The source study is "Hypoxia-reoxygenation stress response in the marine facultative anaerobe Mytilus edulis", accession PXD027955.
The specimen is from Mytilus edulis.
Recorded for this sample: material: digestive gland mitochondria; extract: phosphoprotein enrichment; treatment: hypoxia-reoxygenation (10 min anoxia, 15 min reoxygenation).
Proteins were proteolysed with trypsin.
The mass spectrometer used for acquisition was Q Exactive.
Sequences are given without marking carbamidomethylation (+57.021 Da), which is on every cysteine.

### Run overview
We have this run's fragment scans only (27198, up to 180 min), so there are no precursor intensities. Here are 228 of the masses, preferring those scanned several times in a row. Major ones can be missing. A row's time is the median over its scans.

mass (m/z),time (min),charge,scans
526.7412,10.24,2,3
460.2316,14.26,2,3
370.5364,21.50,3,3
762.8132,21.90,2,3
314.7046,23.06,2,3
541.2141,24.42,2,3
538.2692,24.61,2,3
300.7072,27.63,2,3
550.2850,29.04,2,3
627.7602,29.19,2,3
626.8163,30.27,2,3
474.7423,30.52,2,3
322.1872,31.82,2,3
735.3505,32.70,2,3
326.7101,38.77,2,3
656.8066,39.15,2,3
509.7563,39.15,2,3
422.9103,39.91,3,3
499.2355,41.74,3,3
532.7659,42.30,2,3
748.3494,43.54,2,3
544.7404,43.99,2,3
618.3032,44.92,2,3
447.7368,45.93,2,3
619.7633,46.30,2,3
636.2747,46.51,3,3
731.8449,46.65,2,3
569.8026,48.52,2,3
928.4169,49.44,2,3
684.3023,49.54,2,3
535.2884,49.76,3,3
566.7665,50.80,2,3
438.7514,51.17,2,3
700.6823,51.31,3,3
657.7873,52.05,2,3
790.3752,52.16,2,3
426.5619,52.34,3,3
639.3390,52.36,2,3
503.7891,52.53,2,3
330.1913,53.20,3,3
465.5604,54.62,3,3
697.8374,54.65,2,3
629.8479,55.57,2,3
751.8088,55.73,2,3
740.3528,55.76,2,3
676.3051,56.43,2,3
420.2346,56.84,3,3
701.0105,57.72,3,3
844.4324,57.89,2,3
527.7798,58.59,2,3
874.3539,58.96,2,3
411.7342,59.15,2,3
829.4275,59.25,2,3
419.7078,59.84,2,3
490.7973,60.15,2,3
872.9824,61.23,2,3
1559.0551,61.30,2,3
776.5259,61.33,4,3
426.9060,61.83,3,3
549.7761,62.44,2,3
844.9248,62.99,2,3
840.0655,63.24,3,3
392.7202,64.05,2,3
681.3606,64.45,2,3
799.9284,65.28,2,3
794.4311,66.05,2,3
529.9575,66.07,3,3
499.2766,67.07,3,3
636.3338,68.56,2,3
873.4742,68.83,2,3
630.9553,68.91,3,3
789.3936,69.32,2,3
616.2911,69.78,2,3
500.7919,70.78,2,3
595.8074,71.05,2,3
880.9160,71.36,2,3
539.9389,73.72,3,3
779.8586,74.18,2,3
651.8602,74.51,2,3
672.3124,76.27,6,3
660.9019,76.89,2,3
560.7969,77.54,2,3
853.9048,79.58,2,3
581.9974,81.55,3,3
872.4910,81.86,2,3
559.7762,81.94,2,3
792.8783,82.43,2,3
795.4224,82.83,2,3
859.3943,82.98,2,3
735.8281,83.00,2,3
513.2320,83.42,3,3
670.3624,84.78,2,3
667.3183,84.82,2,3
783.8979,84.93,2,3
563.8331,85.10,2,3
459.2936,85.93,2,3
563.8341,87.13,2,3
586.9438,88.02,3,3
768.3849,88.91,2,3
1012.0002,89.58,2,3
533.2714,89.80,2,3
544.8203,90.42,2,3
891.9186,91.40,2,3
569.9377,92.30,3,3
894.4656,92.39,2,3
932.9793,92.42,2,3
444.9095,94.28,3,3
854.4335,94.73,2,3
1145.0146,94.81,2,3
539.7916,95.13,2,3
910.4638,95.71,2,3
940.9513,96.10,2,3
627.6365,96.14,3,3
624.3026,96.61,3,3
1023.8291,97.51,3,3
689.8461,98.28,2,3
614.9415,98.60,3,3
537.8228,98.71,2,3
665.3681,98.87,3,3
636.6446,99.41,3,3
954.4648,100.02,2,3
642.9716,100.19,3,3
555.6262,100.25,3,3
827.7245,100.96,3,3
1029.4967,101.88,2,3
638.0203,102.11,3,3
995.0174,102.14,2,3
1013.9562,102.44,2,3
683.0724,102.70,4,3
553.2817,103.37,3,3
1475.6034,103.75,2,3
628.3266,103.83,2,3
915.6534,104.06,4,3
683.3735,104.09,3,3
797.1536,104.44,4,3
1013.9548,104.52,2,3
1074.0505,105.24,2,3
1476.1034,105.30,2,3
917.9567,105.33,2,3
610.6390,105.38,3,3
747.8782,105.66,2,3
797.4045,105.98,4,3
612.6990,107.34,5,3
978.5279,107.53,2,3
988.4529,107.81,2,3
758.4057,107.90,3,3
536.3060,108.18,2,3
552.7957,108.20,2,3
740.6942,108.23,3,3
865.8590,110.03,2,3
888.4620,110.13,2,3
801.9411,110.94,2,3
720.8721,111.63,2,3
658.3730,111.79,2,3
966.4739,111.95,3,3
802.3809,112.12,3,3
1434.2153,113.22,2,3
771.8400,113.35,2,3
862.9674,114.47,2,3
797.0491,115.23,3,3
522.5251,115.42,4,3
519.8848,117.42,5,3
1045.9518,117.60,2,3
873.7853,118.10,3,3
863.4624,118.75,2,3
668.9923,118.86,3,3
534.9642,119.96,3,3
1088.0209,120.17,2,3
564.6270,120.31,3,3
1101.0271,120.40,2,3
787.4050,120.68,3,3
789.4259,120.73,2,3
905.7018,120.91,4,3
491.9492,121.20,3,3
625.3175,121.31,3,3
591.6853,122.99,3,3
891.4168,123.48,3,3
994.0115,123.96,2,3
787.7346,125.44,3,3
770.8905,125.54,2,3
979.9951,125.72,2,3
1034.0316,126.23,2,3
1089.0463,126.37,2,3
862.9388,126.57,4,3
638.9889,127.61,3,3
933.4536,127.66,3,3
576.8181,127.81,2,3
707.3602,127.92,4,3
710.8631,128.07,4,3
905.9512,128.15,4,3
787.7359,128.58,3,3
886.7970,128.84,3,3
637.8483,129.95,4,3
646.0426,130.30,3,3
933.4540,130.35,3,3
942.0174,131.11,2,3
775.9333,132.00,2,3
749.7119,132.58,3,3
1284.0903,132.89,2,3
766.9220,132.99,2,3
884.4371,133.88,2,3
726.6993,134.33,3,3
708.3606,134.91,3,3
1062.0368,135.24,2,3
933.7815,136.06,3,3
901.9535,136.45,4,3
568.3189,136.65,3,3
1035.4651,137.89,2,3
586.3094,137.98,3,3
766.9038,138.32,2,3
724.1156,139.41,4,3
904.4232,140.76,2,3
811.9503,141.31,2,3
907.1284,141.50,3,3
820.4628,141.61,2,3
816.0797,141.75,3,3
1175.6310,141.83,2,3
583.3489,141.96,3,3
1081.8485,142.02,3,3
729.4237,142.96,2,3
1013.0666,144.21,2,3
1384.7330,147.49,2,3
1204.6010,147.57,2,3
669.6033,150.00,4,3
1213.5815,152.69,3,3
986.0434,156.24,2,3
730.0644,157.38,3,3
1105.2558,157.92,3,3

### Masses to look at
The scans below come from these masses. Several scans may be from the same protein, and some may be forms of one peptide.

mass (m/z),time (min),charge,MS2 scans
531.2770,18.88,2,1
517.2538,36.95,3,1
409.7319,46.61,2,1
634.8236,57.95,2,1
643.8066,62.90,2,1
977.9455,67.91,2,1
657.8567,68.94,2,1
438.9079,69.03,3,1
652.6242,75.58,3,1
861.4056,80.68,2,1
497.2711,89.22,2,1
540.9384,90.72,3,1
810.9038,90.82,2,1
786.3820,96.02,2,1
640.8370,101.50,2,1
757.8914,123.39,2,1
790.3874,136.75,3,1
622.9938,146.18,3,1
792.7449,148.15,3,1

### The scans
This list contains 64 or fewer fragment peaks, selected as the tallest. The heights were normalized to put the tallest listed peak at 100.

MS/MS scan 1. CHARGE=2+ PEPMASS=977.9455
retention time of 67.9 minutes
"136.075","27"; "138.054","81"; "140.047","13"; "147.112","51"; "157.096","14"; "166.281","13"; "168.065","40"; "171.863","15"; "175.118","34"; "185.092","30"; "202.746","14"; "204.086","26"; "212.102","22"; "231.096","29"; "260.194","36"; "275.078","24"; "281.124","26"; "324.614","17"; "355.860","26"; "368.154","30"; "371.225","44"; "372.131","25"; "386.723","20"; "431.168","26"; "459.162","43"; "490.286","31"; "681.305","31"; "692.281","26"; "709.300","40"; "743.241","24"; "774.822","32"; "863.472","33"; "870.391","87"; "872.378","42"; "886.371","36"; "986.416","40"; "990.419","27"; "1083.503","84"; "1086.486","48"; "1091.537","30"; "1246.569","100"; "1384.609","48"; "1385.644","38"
Interpretation: SPNCIHYNVGCYTELK (very high)
Fragment ions: 136.075 is Y immonium, 147.112 is y1, 157.096 is a2, 185.092 is b2, 212.102 is int(PN), 231.096 is int(TE), 260.194 is y2, 275.078 is int(NC), 281.124 is b3-H2O, 371.225 is y3-H2O, 372.131 is int(PNC), 431.168 is a4, 459.162 is b4, 490.286 is y4, 681.305 is a6, 692.281 is b6-NH3, 709.300 is b6, 774.822 is b13-H2O 2+, 870.391 is y7, 872.378 is b7, 986.416 is b8, 1083.503 is y9, 1246.569 is y10

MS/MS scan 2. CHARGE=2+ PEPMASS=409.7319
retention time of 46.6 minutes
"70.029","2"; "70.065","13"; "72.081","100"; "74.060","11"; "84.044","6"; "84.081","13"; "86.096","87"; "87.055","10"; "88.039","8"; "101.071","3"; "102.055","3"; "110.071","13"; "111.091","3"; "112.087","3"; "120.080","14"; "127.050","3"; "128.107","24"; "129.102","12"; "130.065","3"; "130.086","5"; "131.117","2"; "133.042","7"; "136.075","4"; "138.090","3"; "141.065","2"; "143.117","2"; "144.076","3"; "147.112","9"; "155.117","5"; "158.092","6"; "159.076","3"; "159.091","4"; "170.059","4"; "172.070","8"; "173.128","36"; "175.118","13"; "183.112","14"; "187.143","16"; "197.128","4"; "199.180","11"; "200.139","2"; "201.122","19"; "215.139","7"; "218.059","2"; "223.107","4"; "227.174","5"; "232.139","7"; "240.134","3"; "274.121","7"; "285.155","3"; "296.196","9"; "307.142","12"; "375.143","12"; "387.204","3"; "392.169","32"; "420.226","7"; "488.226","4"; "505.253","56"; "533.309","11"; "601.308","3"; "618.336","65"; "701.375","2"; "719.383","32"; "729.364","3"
Interpretation: VTLLCGR (very high)
Fragment ions: 72.081 is V immonium, 74.060 is T immonium, 86.096 is L/I immonium, 112.087 is R-NH3 immonium, 133.042 is C(cam) immonium, 158.092 is y1-NH3, 173.128 is a2, 175.118 is y1, 183.112 is b2-H2O, 187.143 is int(TL-CO), 197.128 is int(TL-H2O), 199.180 is int(LL-CO), 201.122 is b2, 215.139 is int(TL), 218.059 is int(CG), 227.174 is int(LL), 232.139 is y2, 274.121 is int(LC), 296.196 is b3-H2O, 375.143 is y3-NH3, 387.204 is int(LLC), 392.169 is y3, 488.226 is y4-NH3, 505.253 is y4, 601.308 is y5-NH3, 618.336 is y5, 701.375 is y6-H2O, 719.383 is y6

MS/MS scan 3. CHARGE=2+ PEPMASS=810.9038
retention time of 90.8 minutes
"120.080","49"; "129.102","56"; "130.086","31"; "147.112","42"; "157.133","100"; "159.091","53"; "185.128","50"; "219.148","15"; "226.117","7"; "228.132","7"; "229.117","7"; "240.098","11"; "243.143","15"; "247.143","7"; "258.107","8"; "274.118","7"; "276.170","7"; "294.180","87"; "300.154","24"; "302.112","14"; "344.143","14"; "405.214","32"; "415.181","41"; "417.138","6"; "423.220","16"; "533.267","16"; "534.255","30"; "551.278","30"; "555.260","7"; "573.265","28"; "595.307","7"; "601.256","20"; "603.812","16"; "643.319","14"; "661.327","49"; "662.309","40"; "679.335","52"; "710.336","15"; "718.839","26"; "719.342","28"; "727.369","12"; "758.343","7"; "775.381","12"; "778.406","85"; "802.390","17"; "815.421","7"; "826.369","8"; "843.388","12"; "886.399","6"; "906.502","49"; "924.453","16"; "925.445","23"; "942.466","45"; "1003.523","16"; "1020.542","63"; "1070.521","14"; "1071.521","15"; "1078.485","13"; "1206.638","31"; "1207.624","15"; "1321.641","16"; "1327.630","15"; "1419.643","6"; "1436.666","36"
Interpretation: ALDDWNKVQQEFK (very high)
Fragment ions: 120.080 is F immonium, 129.102 is y1-H2O, 130.086 is y1-NH3, 147.112 is y1, 157.133 is a2, 159.091 is W immonium, 185.128 is b2, 228.132 is int(VQ), 229.117 is int(LD), 240.098 is int(QE-H2O), 243.143 is int(NK), 258.107 is int(QE), 274.118 is int(DW-CO), 276.170 is y2-H2O, 294.180 is y2, 300.154 is b3, 302.112 is int(DW), 344.143 is int(LDD), 405.214 is y3-H2O, 415.181 is b4, 417.138 is int(DDW), 423.220 is y3, 533.267 is y4-H2O, 534.255 is y4-NH3, 551.278 is y4, 573.265 is a5, 595.307 is y9-NH3 2+, 601.256 is b5, 603.812 is y9 2+, 661.327 is y10 2+, 662.309 is y5-NH3, 679.335 is y5, 710.336 is y11-NH3 2+, 718.839 is y11 2+, 719.342 is y11 2+ isotope, 775.381 is y12 2+, 778.406 is y6, 802.390 is precursor-NH3 2+, 826.369 is b7-NH3, 843.388 is b7, 906.502 is y7, 924.453 is b8-H2O, 925.445 is b8-NH3, 942.466 is b8, 1003.523 is y8-NH3, 1020.542 is y8, 1070.521 is b9, 1071.521 is b9 isotope, 1206.638 is y9, 1321.641 is y10, 1327.630 is b11, 1419.643 is y11-NH3, 1436.666 is y11

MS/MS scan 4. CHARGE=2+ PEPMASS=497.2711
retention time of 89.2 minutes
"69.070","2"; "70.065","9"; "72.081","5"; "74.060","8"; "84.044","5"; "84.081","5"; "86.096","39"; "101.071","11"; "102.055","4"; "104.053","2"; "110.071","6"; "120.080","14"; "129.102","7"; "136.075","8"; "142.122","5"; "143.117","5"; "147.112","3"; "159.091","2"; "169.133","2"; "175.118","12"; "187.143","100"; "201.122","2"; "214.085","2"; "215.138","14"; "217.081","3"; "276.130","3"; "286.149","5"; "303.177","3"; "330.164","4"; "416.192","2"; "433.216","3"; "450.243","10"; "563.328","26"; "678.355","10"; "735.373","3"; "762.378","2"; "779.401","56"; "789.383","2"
Interpretation: TITDIFQR (very high)
Fragment ions: 74.060 is a1, 84.044 is Q-NH3 immonium, 86.096 is L/I immonium, 101.071 is Q immonium, 120.080 is F immonium, 175.118 is y1, 187.143 is a2, 215.138 is b2, 217.081 is int(TD), 276.130 is int(FQ), 286.149 is y2-NH3, 303.177 is y2, 330.164 is int(ITD), 433.216 is y3-NH3, 450.243 is y3, 563.328 is y4, 678.355 is y5, 762.378 is y6-NH3, 779.401 is y6

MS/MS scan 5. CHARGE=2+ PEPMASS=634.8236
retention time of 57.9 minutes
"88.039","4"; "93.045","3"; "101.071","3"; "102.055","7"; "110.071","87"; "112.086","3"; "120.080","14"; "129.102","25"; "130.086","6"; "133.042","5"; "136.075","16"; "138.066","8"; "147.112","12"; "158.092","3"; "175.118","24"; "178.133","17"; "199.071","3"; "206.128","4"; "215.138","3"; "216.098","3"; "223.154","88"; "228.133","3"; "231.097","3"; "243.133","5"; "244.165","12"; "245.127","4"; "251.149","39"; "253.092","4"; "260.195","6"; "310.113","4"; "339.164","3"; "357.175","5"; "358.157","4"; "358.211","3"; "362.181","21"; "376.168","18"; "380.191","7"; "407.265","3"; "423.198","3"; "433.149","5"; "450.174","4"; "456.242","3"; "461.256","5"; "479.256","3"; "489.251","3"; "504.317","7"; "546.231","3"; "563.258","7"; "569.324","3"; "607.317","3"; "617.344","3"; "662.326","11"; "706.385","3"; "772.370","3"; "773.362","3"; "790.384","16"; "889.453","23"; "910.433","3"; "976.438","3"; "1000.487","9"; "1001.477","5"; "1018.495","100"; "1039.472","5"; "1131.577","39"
Interpretation: HIEVQVLCDR (very high)
Fragment ions: 88.039 is D immonium, 101.071 is Q immonium, 102.055 is E immonium, 110.071 is H immonium, 112.086 is R-NH3 immonium, 133.042 is C(cam) immonium, 158.092 is y1-NH3, 175.118 is y1, 215.138 is int(IE-CO), 223.154 is a2, 228.133 is int(VQ), 243.133 is int(IE), 251.149 is b2, 339.164 is int(EVQ-H2O), 357.175 is int(EVQ), 362.181 is b3-H2O, 380.191 is b3, 433.149 is y3-NH3, 450.174 is y3, 456.242 is int(EVQV), 479.256 is b4, 546.231 is y4-NH3, 563.258 is y4, 607.317 is b5, 662.326 is y5, 706.385 is b6, 772.370 is y6-H2O, 773.362 is y6-NH3, 790.384 is y6, 889.453 is y7, 1000.487 is y8-H2O, 1018.495 is y8, 1131.577 is y9

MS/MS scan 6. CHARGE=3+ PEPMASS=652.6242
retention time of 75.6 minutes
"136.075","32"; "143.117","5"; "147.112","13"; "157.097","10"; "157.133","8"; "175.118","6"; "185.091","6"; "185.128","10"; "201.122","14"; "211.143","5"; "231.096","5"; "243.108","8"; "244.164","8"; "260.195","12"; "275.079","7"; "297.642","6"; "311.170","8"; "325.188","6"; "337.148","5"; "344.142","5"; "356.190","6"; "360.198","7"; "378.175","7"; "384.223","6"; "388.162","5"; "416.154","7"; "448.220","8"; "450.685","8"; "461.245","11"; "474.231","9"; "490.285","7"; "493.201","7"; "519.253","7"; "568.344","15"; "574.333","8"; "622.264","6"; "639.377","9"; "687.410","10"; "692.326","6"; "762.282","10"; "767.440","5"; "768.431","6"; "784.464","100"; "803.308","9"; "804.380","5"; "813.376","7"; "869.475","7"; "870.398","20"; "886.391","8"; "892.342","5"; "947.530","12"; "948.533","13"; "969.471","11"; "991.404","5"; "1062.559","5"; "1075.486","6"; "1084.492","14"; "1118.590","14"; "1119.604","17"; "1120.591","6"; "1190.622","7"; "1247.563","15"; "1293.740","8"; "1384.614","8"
Compared with scan 1, the neutral mass is about 0.97 Da heavier. Shared peaks include that scan's b2, y1, y2, y4 and y7. Moved by the same mass: scan 1's y9 to 1084.492, y10 to 1247.563.
Interpretation: SPNCIHYN(deam)VGCYTELK (very high)
Fragment ions: 136.075 is Y immonium, 147.112 is y1, 157.097 is a2, 185.091 is b2, 260.195 is y2, 388.162 is int(NCI), 416.154 is int(HYN(deam)), 490.285 is y4, 813.376 is y6, 870.398 is y7, 886.391 is y14 2+, 969.471 is y8, 1084.492 is y9, 1247.563 is y10, 1384.614 is y11

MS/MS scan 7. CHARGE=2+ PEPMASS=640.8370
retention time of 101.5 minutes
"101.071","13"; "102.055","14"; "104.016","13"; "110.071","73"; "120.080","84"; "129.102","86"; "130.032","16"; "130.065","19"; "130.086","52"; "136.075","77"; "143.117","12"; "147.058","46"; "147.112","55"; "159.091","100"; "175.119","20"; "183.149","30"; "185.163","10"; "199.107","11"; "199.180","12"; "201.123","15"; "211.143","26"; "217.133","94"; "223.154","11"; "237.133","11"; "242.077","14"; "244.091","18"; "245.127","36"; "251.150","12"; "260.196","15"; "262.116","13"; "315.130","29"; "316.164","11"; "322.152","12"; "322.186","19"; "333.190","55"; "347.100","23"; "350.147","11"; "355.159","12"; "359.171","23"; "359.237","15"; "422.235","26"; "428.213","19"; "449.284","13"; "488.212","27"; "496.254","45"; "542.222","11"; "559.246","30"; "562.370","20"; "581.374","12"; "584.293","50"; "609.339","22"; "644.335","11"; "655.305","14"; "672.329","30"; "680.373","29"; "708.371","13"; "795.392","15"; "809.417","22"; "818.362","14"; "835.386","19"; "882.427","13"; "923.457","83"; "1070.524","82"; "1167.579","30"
Interpretation: IPFNEALYWK (very high)
Fragment ions: 102.055 is E immonium, 120.080 is F immonium, 129.102 is y1-H2O, 130.086 is y1-NH3, 136.075 is Y immonium, 147.112 is y1, 159.091 is W immonium, 183.149 is a2, 211.143 is b2, 217.133 is int(PF-CO), 244.091 is int(NE), 245.127 is int(PF), 262.116 is int(FN), 315.130 is int(NEA), 316.164 is y2-NH3, 322.152 is int(YW-CO), 333.190 is y2, 350.147 is int(YW), 359.171 is int(PFN), 428.213 is int(NEAL), 488.212 is int(PFNE), 496.254 is y3, 559.246 is int(PFNEA), 584.293 is y9 2+, 609.339 is y4, 644.335 is a6, 655.305 is b6-NH3, 672.329 is b6, 680.373 is y5, 809.417 is y6, 923.457 is y7, 1070.524 is y8, 1167.579 is y9

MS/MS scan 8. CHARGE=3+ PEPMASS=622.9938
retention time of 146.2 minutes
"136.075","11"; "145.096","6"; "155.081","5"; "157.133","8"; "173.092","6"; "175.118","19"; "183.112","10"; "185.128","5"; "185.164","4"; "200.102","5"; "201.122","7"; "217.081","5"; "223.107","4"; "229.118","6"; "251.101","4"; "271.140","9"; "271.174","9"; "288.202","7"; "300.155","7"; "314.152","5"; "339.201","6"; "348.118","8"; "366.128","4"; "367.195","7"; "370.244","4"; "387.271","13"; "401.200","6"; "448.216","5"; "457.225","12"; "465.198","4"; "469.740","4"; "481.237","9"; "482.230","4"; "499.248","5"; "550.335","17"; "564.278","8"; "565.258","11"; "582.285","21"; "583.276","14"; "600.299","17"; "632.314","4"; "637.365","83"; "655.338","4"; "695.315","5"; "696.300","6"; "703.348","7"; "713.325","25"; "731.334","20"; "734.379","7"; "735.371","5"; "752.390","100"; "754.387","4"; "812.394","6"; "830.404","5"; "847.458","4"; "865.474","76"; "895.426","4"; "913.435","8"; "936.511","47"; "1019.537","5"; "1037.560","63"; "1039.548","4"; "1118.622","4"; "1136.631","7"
Interpretation: QAALDTMVTALDSYVIR (very high)
Fragment ions: 136.075 is Y immonium, 145.096 is int(TA-CO), 155.081 is int(TA-H2O), 157.133 is int(AL-CO), 173.092 is int(TA), 175.118 is y1, 183.112 is int(VT-H2O), 185.128 is int(AL), 200.102 is b2, 201.122 is int(VT), 217.081 is int(DT), 223.107 is int(SY-CO), 229.118 is int(LD), 251.101 is int(SY), 271.140 is b3, 271.174 is y2-NH3, 288.202 is y2, 300.155 is int(ALD), 348.118 is int(DTM), 366.128 is int(DSY), 367.195 is b4-NH3, 370.244 is y3-NH3, 387.271 is y3, 401.200 is int(ALDT), 465.198 is int(DSYV), 481.237 is b5-H2O, 499.248 is b5, 550.335 is y4, 582.285 is b6-H2O, 583.276 is b6-NH3, 600.299 is b6, 637.365 is y5, 713.325 is b7-H2O, 731.334 is b7, 734.379 is y6-H2O, 735.371 is y6-NH3, 752.390 is y6, 812.394 is b8-H2O, 830.404 is b8, 847.458 is y7-H2O, 865.474 is y7, 913.435 is b9-H2O, 936.511 is y8, 1037.560 is y9, 1118.622 is y10-H2O, 1136.631 is y10

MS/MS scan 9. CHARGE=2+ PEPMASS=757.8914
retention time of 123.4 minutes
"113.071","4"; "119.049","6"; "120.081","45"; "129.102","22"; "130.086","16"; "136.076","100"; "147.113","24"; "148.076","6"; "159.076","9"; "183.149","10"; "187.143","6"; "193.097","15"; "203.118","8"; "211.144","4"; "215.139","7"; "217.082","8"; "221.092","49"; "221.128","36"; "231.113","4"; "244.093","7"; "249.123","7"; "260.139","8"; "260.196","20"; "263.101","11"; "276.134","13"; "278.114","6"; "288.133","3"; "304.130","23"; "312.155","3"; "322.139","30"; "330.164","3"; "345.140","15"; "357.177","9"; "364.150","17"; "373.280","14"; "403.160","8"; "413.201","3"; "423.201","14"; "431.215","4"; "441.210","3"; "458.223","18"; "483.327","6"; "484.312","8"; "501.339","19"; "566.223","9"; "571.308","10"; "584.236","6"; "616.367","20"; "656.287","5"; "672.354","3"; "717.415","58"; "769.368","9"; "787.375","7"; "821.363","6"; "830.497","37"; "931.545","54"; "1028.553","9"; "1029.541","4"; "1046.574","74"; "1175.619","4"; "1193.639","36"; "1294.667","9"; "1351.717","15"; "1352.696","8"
Interpretation: YGTFDTLTDQLLK (very high)
Fragment ions: 120.081 is F immonium, 129.102 is y1-H2O, 130.086 is y1-NH3, 136.076 is Y immonium, 147.113 is y1, 159.076 is int(GT), 187.143 is int(TL-CO), 193.097 is a2, 215.139 is int(TL), 217.082 is int(DT), 221.092 is b2, 221.128 is int(TF-CO), 231.113 is int(TF-H2O), 244.093 is int(DQ), 249.123 is int(TF), 260.196 is y2, 263.101 is int(FD), 304.130 is b3-H2O, 312.155 is int(DTL-H2O), 322.139 is b3, 330.164 is int(DTL), 345.140 is int(TDQ), 357.177 is int(DQL), 364.150 is int(TFD), 373.280 is y3, 431.215 is int(DTLT), 458.223 is int(LTDQ), 483.327 is y4-H2O, 484.312 is y4-NH3, 501.339 is y4, 566.223 is b5-H2O, 584.236 is b5, 616.367 is y5, 717.415 is y6, 830.497 is y7, 931.545 is y8, 1028.553 is y9-H2O, 1029.541 is y9-NH3, 1046.574 is y9, 1175.619 is y10-H2O, 1193.639 is y10, 1351.717 is y12

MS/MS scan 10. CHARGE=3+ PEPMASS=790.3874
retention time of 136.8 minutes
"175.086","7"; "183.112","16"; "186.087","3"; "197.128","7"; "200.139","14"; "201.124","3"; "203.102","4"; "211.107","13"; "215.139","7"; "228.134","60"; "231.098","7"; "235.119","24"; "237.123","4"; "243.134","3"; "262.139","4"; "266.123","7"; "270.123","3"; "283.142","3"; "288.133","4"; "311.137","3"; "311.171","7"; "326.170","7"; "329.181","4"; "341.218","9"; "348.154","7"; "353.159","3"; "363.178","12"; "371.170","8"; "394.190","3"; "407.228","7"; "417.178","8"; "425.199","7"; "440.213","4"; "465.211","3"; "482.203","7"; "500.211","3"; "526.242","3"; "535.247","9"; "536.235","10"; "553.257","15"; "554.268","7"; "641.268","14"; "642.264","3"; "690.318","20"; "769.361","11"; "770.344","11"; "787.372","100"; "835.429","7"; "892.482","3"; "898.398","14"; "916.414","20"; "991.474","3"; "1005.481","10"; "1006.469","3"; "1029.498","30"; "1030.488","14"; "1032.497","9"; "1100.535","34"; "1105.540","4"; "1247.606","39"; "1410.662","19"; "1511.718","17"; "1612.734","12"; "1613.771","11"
Interpretation: INLTEWTTYFALEPHQYDK (very high)
Fragment ions: 197.128 is int(LT-H2O), 200.139 is a2, 203.102 is int(TT), 211.107 is b2-NH3, 215.139 is int(LT), 228.134 is b2, 231.098 is int(TE), 235.119 is int(PH), 243.134 is int(LE), 262.139 is y2, 266.123 is int(HQ), 270.123 is int(WT-H2O), 283.142 is int(YF-CO), 288.133 is int(WT), 311.137 is int(YF), 311.171 is int(NLT-H2O), 329.181 is int(NLT), 341.218 is b3, 363.178 is int(PHQ), 394.190 is y6 2+, 417.178 is int(TEW), 425.199 is y3, 526.242 is int(PHQY), 535.247 is y4-H2O, 536.235 is y4-NH3, 553.257 is y4, 641.268 is int(PHQYD), 690.318 is y5, 769.361 is y6-H2O, 770.344 is y6-NH3, 787.372 is y6, 898.398 is y7-H2O, 916.414 is y7, 1029.498 is y8, 1100.535 is y9, 1247.606 is y10, 1410.662 is y11, 1511.718 is y12

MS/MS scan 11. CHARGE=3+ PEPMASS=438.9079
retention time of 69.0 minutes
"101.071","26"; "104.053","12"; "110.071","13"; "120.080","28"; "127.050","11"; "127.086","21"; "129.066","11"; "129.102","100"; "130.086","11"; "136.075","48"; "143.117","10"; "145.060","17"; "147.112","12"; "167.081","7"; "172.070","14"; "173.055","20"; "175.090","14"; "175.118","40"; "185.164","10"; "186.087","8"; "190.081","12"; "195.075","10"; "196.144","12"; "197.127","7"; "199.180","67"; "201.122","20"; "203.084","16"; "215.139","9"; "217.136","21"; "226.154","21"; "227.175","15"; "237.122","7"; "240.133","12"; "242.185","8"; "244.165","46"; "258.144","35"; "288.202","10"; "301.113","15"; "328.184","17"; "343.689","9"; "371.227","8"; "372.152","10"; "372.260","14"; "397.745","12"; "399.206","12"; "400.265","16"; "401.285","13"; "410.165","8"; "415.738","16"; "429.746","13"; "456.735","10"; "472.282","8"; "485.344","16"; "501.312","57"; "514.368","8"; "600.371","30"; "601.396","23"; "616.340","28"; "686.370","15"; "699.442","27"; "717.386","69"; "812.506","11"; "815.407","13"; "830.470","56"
Interpretation: DGQAMIVDIKPK (very high)
Fragment ions: 101.071 is Q immonium, 104.053 is M immonium, 129.102 is y1-H2O, 130.086 is y1-NH3, 145.060 is a2, 147.112 is y1, 173.055 is b2, 226.154 is y2-H2O, 244.165 is y2, 301.113 is b3, 372.152 is b4, 372.260 is y3, 472.282 is y8 2+, 485.344 is y4, 600.371 is y5, 699.442 is y6

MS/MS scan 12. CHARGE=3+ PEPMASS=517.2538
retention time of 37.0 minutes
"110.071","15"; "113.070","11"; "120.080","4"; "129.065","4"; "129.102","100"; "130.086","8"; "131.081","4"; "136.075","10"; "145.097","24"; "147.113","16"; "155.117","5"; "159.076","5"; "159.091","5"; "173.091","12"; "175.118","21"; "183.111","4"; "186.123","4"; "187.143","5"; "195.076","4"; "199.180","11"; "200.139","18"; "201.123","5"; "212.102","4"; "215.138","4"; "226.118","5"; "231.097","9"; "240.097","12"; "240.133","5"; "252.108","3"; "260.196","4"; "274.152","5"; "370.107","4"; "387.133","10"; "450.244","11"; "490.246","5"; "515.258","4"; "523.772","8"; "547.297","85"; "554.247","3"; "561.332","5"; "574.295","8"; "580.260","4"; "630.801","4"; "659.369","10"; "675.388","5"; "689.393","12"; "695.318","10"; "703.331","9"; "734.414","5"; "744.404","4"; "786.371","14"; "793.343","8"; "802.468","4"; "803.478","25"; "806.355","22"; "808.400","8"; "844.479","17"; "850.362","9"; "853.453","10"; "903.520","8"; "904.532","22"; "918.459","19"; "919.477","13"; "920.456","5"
Interpretation: QQM(ox)VEDGAKPAFGR (high)
Fragment ions: 120.080 is F immonium, 175.118 is y1, 240.097 is b2-NH3, 274.152 is y5 2+, 387.133 is b3-NH3, 450.244 is y4, 515.258 is y10-H2O 2+, 547.297 is y5, 675.388 is y6

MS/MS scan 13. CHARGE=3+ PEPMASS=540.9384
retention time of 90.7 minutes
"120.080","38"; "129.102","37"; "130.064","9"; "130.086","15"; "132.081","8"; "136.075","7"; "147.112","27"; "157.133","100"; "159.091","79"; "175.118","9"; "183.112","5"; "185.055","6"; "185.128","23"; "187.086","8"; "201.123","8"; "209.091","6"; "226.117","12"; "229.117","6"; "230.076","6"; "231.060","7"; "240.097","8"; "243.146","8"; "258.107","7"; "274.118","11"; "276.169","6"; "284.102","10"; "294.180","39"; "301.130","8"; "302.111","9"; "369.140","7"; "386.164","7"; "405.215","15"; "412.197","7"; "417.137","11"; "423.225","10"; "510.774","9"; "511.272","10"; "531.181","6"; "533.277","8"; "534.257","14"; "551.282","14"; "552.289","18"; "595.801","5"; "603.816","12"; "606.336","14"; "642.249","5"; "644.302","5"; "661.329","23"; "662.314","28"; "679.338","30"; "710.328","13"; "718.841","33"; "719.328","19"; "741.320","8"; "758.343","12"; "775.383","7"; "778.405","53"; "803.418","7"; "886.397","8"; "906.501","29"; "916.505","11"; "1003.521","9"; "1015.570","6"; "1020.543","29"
The same neutral mass as scan 3, in a different charge state and at about the same time. The peaks in common include that scan's y5, y6, y7, y8, y9 2+, y10 2+, y11 2+ and y12 2+.
Interpretation: ALDDWNKVQQEFK (very high)
Fragment ions: 120.080 is F immonium, 129.102 is y1-H2O, 130.086 is y1-NH3, 147.112 is y1, 157.133 is a2, 159.091 is W immonium, 185.128 is b2, 201.123 is int(LD-CO), 229.117 is int(LD), 231.060 is int(DD), 240.097 is int(QE-H2O), 243.146 is int(NK), 258.107 is int(QE), 274.118 is int(DW-CO), 276.169 is y2-H2O, 294.180 is y2, 301.130 is int(WN), 302.111 is int(DW), 386.164 is int(QQE), 405.215 is y3-H2O, 417.137 is int(DDW), 423.225 is y3, 510.774 is y8 2+, 511.272 is y8 2+ isotope, 531.181 is int(DDWN), 534.257 is y4-NH3, 551.282 is y4, 603.816 is y9 2+, 661.329 is y10 2+, 662.314 is y5-NH3, 679.338 is y5, 710.328 is y11-NH3 2+, 718.841 is y11 2+, 775.383 is y12 2+, 778.405 is y6, 906.501 is y7, 1003.521 is y8-NH3, 1020.543 is y8

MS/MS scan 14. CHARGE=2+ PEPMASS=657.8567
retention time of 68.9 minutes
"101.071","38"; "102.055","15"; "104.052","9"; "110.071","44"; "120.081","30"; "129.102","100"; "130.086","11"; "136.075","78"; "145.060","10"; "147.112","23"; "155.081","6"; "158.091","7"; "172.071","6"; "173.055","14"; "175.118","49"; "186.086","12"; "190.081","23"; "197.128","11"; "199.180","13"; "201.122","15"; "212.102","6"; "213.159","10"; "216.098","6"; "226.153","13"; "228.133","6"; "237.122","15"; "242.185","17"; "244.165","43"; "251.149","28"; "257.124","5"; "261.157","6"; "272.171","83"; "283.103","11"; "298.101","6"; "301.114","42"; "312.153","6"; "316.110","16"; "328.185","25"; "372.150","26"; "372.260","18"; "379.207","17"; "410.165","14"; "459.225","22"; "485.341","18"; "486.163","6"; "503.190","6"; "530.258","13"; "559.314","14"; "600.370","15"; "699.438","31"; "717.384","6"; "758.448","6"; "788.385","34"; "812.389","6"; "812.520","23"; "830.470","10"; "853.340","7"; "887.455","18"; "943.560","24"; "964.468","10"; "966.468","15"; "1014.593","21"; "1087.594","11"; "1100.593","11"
The same neutral mass as scan 11, in a different charge state and at about the same time. Shared peaks include scan 11's b3, b4, y1, y2, y3, y4, y5 and y6.
Interpretation: DGQAMIVDIKPK (very high)
Fragment ions: 101.071 is Q immonium, 104.052 is M immonium, 129.102 is y1-H2O, 130.086 is y1-NH3, 145.060 is a2, 147.112 is y1, 173.055 is b2, 226.153 is y2-H2O, 244.165 is y2, 257.124 is int(GQA), 283.103 is b3-H2O, 301.114 is b3, 328.185 is int(IVD), 372.150 is b4, 372.260 is y3, 459.225 is int(MIVD), 485.341 is y4, 486.163 is b5-NH3, 503.190 is b5, 600.370 is y5, 699.438 is y6, 812.520 is y7, 943.560 is y8, 1014.593 is y9

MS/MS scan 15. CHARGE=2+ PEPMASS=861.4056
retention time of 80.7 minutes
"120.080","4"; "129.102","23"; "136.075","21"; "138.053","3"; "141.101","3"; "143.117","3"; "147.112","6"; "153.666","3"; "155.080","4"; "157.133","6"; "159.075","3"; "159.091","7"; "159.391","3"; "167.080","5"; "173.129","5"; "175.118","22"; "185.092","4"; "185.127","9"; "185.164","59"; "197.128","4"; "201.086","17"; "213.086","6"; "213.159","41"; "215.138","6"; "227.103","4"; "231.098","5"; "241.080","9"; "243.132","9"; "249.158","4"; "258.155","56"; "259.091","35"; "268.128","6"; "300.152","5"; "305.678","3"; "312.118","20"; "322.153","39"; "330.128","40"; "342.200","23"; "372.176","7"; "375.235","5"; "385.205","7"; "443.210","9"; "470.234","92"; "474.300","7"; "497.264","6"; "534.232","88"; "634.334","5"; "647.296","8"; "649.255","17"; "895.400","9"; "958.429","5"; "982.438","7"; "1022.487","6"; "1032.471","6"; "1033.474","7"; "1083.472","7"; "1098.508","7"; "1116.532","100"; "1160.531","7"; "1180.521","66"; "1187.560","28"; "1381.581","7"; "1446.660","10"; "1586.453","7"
Interpretation: VIEEAPSTFVDPDM(ox)R (very high)
Fragment ions: 120.080 is F immonium, 175.118 is y1, 185.164 is a2, 213.159 is b2, 258.155 is y2-CH4SO, 312.118 is int(EEA-H2O), 322.153 is y2, 330.128 is int(EEA), 342.200 is b3, 372.176 is int(IEE), 443.210 is int(IEEA), 470.234 is y4-CH4SO, 534.232 is y4, 647.296 is int(PSTFVD), 649.255 is y5, 895.400 is y7, 1083.472 is y9, 1116.532 is y10-CH4SO, 1180.521 is y10, 1187.560 is y11-CH4SO

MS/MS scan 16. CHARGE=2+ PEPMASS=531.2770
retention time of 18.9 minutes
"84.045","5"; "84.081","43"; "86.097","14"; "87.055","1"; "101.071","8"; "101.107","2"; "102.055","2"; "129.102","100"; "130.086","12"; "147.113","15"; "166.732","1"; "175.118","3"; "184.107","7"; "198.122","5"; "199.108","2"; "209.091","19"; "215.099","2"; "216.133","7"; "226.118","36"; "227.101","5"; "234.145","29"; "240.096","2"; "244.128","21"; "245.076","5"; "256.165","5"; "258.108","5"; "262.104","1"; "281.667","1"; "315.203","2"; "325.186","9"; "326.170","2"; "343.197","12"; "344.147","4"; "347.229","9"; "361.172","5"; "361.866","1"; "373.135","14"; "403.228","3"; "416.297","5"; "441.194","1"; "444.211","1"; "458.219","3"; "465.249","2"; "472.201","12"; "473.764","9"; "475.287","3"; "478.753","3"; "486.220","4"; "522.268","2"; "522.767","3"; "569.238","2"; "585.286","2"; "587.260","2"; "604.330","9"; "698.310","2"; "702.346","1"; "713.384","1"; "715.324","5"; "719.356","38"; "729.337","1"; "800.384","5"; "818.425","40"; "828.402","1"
Interpretation: DKVDEQISK (very high)
Fragment ions: 84.045 is E-H2O immonium, 84.081 is K-NH3 immonium, 86.097 is L/I immonium, 101.071 is Q immonium, 101.107 is K immonium, 102.055 is E immonium, 129.102 is y1-H2O, 130.086 is y1-NH3, 147.113 is y1, 216.133 is a2, 226.118 is b2-H2O, 227.101 is b2-NH3, 234.145 is y2, 240.096 is int(EQ-H2O), 244.128 is b2, 245.076 is int(DE), 258.108 is int(EQ), 315.203 is a3, 325.186 is b3-H2O, 326.170 is b3-NH3, 343.197 is b3, 344.147 is int(VDE), 347.229 is y3, 373.135 is int(DEQ), 441.194 is b4-NH3, 458.219 is b4, 465.249 is y8-NH3 2+, 472.201 is int(VDEQ), 473.764 is y8 2+, 475.287 is y4, 486.220 is int(DEQI), 522.268 is precursor-H2O 2+, 522.767 is precursor-NH3 2+, 587.260 is b5, 604.330 is y5, 715.324 is b6, 719.356 is y6, 818.425 is y7, 828.402 is b7

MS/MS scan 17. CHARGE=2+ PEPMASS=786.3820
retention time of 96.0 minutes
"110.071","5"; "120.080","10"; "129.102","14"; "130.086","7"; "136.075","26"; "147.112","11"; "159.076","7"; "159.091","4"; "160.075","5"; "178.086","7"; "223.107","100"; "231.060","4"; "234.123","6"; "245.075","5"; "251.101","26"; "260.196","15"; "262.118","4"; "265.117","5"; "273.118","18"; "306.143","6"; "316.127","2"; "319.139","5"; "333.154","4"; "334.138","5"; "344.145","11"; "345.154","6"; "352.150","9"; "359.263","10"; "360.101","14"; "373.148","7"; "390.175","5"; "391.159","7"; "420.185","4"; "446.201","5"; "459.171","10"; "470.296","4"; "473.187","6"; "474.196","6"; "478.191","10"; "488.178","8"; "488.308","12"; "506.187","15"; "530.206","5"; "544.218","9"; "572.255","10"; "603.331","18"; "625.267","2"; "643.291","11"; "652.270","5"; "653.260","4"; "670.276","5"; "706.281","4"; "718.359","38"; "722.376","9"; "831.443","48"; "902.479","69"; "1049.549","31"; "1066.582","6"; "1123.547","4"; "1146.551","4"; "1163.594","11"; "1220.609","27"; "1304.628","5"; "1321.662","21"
Interpretation: SYTGNFAIDDEVLK (very high)
Fragment ions: 120.080 is F immonium, 129.102 is y1-H2O, 130.086 is y1-NH3, 136.075 is Y immonium, 147.112 is y1, 159.076 is int(TG), 223.107 is a2, 231.060 is int(DD), 234.123 is int(NF-CO), 245.075 is int(DE), 251.101 is b2, 260.196 is y2, 262.118 is int(NF), 265.117 is int(YT), 273.118 is int(TGN), 319.139 is int(GNF), 333.154 is int(NFA), 334.138 is b3-H2O, 344.145 is int(IDD), 352.150 is b3, 359.263 is y3, 360.101 is int(DDE), 390.175 is int(GNFA), 391.159 is b4-H2O, 420.185 is int(TGNF), 459.171 is int(DDEV), 470.296 is y4-H2O, 473.187 is int(IDDE), 488.308 is y4, 506.187 is b5-NH3, 603.331 is y5, 652.270 is b6-H2O, 653.260 is b6-NH3, 670.276 is b6, 718.359 is y6, 831.443 is y7, 902.479 is y8, 1049.549 is y9, 1163.594 is y10, 1220.609 is y11, 1304.628 is y12-NH3, 1321.662 is y12

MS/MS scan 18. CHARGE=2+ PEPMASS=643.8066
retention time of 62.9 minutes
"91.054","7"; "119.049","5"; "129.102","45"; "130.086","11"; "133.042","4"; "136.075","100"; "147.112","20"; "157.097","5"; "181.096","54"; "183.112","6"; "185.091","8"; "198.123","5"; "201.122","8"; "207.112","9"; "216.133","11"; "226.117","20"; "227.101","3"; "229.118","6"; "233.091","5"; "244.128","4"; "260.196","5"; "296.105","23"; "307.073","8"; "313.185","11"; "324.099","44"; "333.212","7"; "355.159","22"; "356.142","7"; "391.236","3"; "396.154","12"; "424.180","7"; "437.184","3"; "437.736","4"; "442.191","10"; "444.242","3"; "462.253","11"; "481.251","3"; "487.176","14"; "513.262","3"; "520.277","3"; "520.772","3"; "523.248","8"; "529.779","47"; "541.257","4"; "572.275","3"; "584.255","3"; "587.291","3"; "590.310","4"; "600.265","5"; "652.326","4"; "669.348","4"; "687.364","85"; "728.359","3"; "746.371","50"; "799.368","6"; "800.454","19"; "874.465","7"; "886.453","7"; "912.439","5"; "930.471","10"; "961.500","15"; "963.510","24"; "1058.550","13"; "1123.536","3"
Interpretation: YCYLPQESVK (very high)
Fragment ions: 129.102 is y1-H2O, 130.086 is y1-NH3, 133.042 is C(cam) immonium, 136.075 is Y immonium, 147.112 is y1, 198.123 is int(PQ-CO), 226.117 is int(PQ), 296.105 is a2, 324.099 is b2, 333.212 is y3, 355.159 is int(PQE), 437.184 is int(CYL), 442.191 is int(PQES), 444.242 is y4-H2O, 462.253 is y4, 541.257 is int(PQESV), 590.310 is y5, 669.348 is y6-H2O, 687.364 is y6, 800.454 is y7, 963.510 is y8, 1123.536 is y9
Apparently also in the isolation window: LDPSKPEEMIK (2+, m/z 643.83): 229.118 is b2, 260.196 is y2, 391.236 is y3, 520.277 is y4, 746.371 is y6, 874.465 is y7, 961.500 is y8, 1058.550 is y9

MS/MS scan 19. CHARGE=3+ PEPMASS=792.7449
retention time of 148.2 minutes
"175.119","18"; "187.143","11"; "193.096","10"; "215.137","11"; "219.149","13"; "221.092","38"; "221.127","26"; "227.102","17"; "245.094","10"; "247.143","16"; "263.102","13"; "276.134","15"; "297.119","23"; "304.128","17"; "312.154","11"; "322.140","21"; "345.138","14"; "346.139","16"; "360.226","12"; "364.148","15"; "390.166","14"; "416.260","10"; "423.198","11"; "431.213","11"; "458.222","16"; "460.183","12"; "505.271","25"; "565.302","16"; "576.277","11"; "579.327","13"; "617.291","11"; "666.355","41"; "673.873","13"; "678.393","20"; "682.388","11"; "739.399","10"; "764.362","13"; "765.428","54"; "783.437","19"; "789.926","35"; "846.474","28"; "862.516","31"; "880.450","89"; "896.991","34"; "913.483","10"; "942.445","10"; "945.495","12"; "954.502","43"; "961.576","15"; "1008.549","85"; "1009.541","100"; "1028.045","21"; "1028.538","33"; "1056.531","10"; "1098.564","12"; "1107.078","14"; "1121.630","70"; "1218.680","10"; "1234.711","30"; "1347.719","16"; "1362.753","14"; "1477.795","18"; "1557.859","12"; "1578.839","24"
Against scan 9, this peptide measures about 861.44 Da heavier. Shared peaks include scan 9's b2 and b3. Moved by the same mass: scan 9's y1 to 1008.549 (y8 here), y2 to 1121.630 (y9 here), y3 to 1234.711 (y10 here), y5 to 1477.795 (y12 here), y6 to 1578.839 (y13 here).
Interpretation: YGTFDTLTDQLLKDVSYIQR (high)
Fragment ions: 175.119 is y1, 187.143 is int(TL-CO), 193.096 is a2, 215.137 is int(TL), 221.092 is b2, 263.102 is int(FD), 304.128 is b3-H2O, 322.140 is b3, 345.138 is int(TDQ), 346.139 is int(TFD-H2O), 364.148 is int(TFD), 416.260 is y3, 431.213 is int(DTLT), 458.222 is int(LTDQ), 579.327 is y4, 666.355 is y5, 739.399 is y12 2+, 765.428 is y6, 789.926 is y13 2+, 846.474 is y14 2+, 880.450 is y7, 896.991 is y15 2+, 945.495 is y16-H2O 2+, 954.502 is y16 2+, 1008.549 is y8, 1028.045 is y17 2+, 1028.538 is y17 2+ isotope, 1098.564 is y19-NH3 2+, 1107.078 is y19 2+, 1121.630 is y9, 1234.711 is y10, 1362.753 is y11, 1477.795 is y12, 1578.839 is y13
Apparently also in the isolation window: QGQYVPM(ox)PIEEQVAIIYAGVR (3+, m/z 793.08): 576.277 is b5, 678.393 is y6, 862.516 is y8, 961.576 is y9, 1218.680 is y11, 1347.719 is y12, 1557.859 is y14

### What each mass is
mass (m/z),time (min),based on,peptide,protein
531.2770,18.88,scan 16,DKVDEQISK,Tetraspanin (A0A8S3TXL2)
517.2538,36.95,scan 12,QQM(ox)VEDGAKPAFGR,Hydroxysteroid dehydrogenase-like protein 2 (A0A8S3U654)
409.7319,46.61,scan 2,VTLLCGR,HLCS (A0A8S3V5V8)
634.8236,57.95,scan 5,HIEVQVLCDR,propionyl-CoA carboxylase (A0A8S3R5Q7)
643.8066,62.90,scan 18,YCYLPQESVK,HLCS (A0A8S3V5V8)
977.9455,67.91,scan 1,SPNCIHYNVGCYTELK,Tetraspanin (A0A8S3TXL2)
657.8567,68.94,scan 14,DGQAMIVDIKPK,HLCS (A0A8S3V5V8)
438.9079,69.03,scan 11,DGQAMIVDIKPK,HLCS (A0A8S3V5V8)
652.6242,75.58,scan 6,SPNCIHYN(deam)VGCYTELK,Tetraspanin (A0A8S3TXL2)
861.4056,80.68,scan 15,VIEEAPSTFVDPDM(ox)R,propionyl-CoA carboxylase (A0A8S3R5Q7)
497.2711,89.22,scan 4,TITDIFQR,HLCS (A0A8S3V5V8)
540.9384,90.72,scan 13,ALDDWNKVQQEFK,Tetraspanin (A0A8S3TXL2)
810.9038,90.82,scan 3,ALDDWNKVQQEFK,Tetraspanin (A0A8S3TXL2)
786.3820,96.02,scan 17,SYTGNFAIDDEVLK,Hydroxysteroid dehydrogenase-like protein 2 (A0A8S3U654)
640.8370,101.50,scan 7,IPFNEALYWK,HLCS (A0A8S3V5V8)
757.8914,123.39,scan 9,YGTFDTLTDQLLK,HLCS (A0A8S3V5V8)
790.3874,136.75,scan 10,INLTEWTTYFALEPHQYDK,HLCS (A0A8S3V5V8)
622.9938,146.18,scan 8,QAALDTMVTALDSYVIR,propionyl-CoA carboxylase (A0A8S3R5Q7)
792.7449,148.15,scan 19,YGTFDTLTDQLLKDVSYIQR,HLCS (A0A8S3V5V8)

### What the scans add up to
- Scans 1, 3, 6, 13 and 16: 3 peptides of Tetraspanin (MEDL_50794, A0A8S3TXL2). These scans cover residues 108-116, 127-139 and 168-183 of its 225 residues.
- Scans 2, 4, 7, 9, 10, 11, 14, 18 and 19: 8 peptides of HLCS (MEDL_61781, A0A8S3V5V8). These scans cover residues 28-35, 43-62, 82-100, 365-381, 394-405 and 493-502 of its 668 residues.
- Scans 5, 8 and 15: 3 peptides of propionyl-CoA carboxylase (MEDL_16822, A0A8S3R5Q7). These scans cover residues 222-231, 252-266 and 393-409 of its 617 residues.
- Scans 12 and 17: 2 peptides of Hydroxysteroid dehydrogenase-like protein 2 (MEDL_53305, A0A8S3U654). These scans cover residues 252-265 and 298-311 of its 410 residues.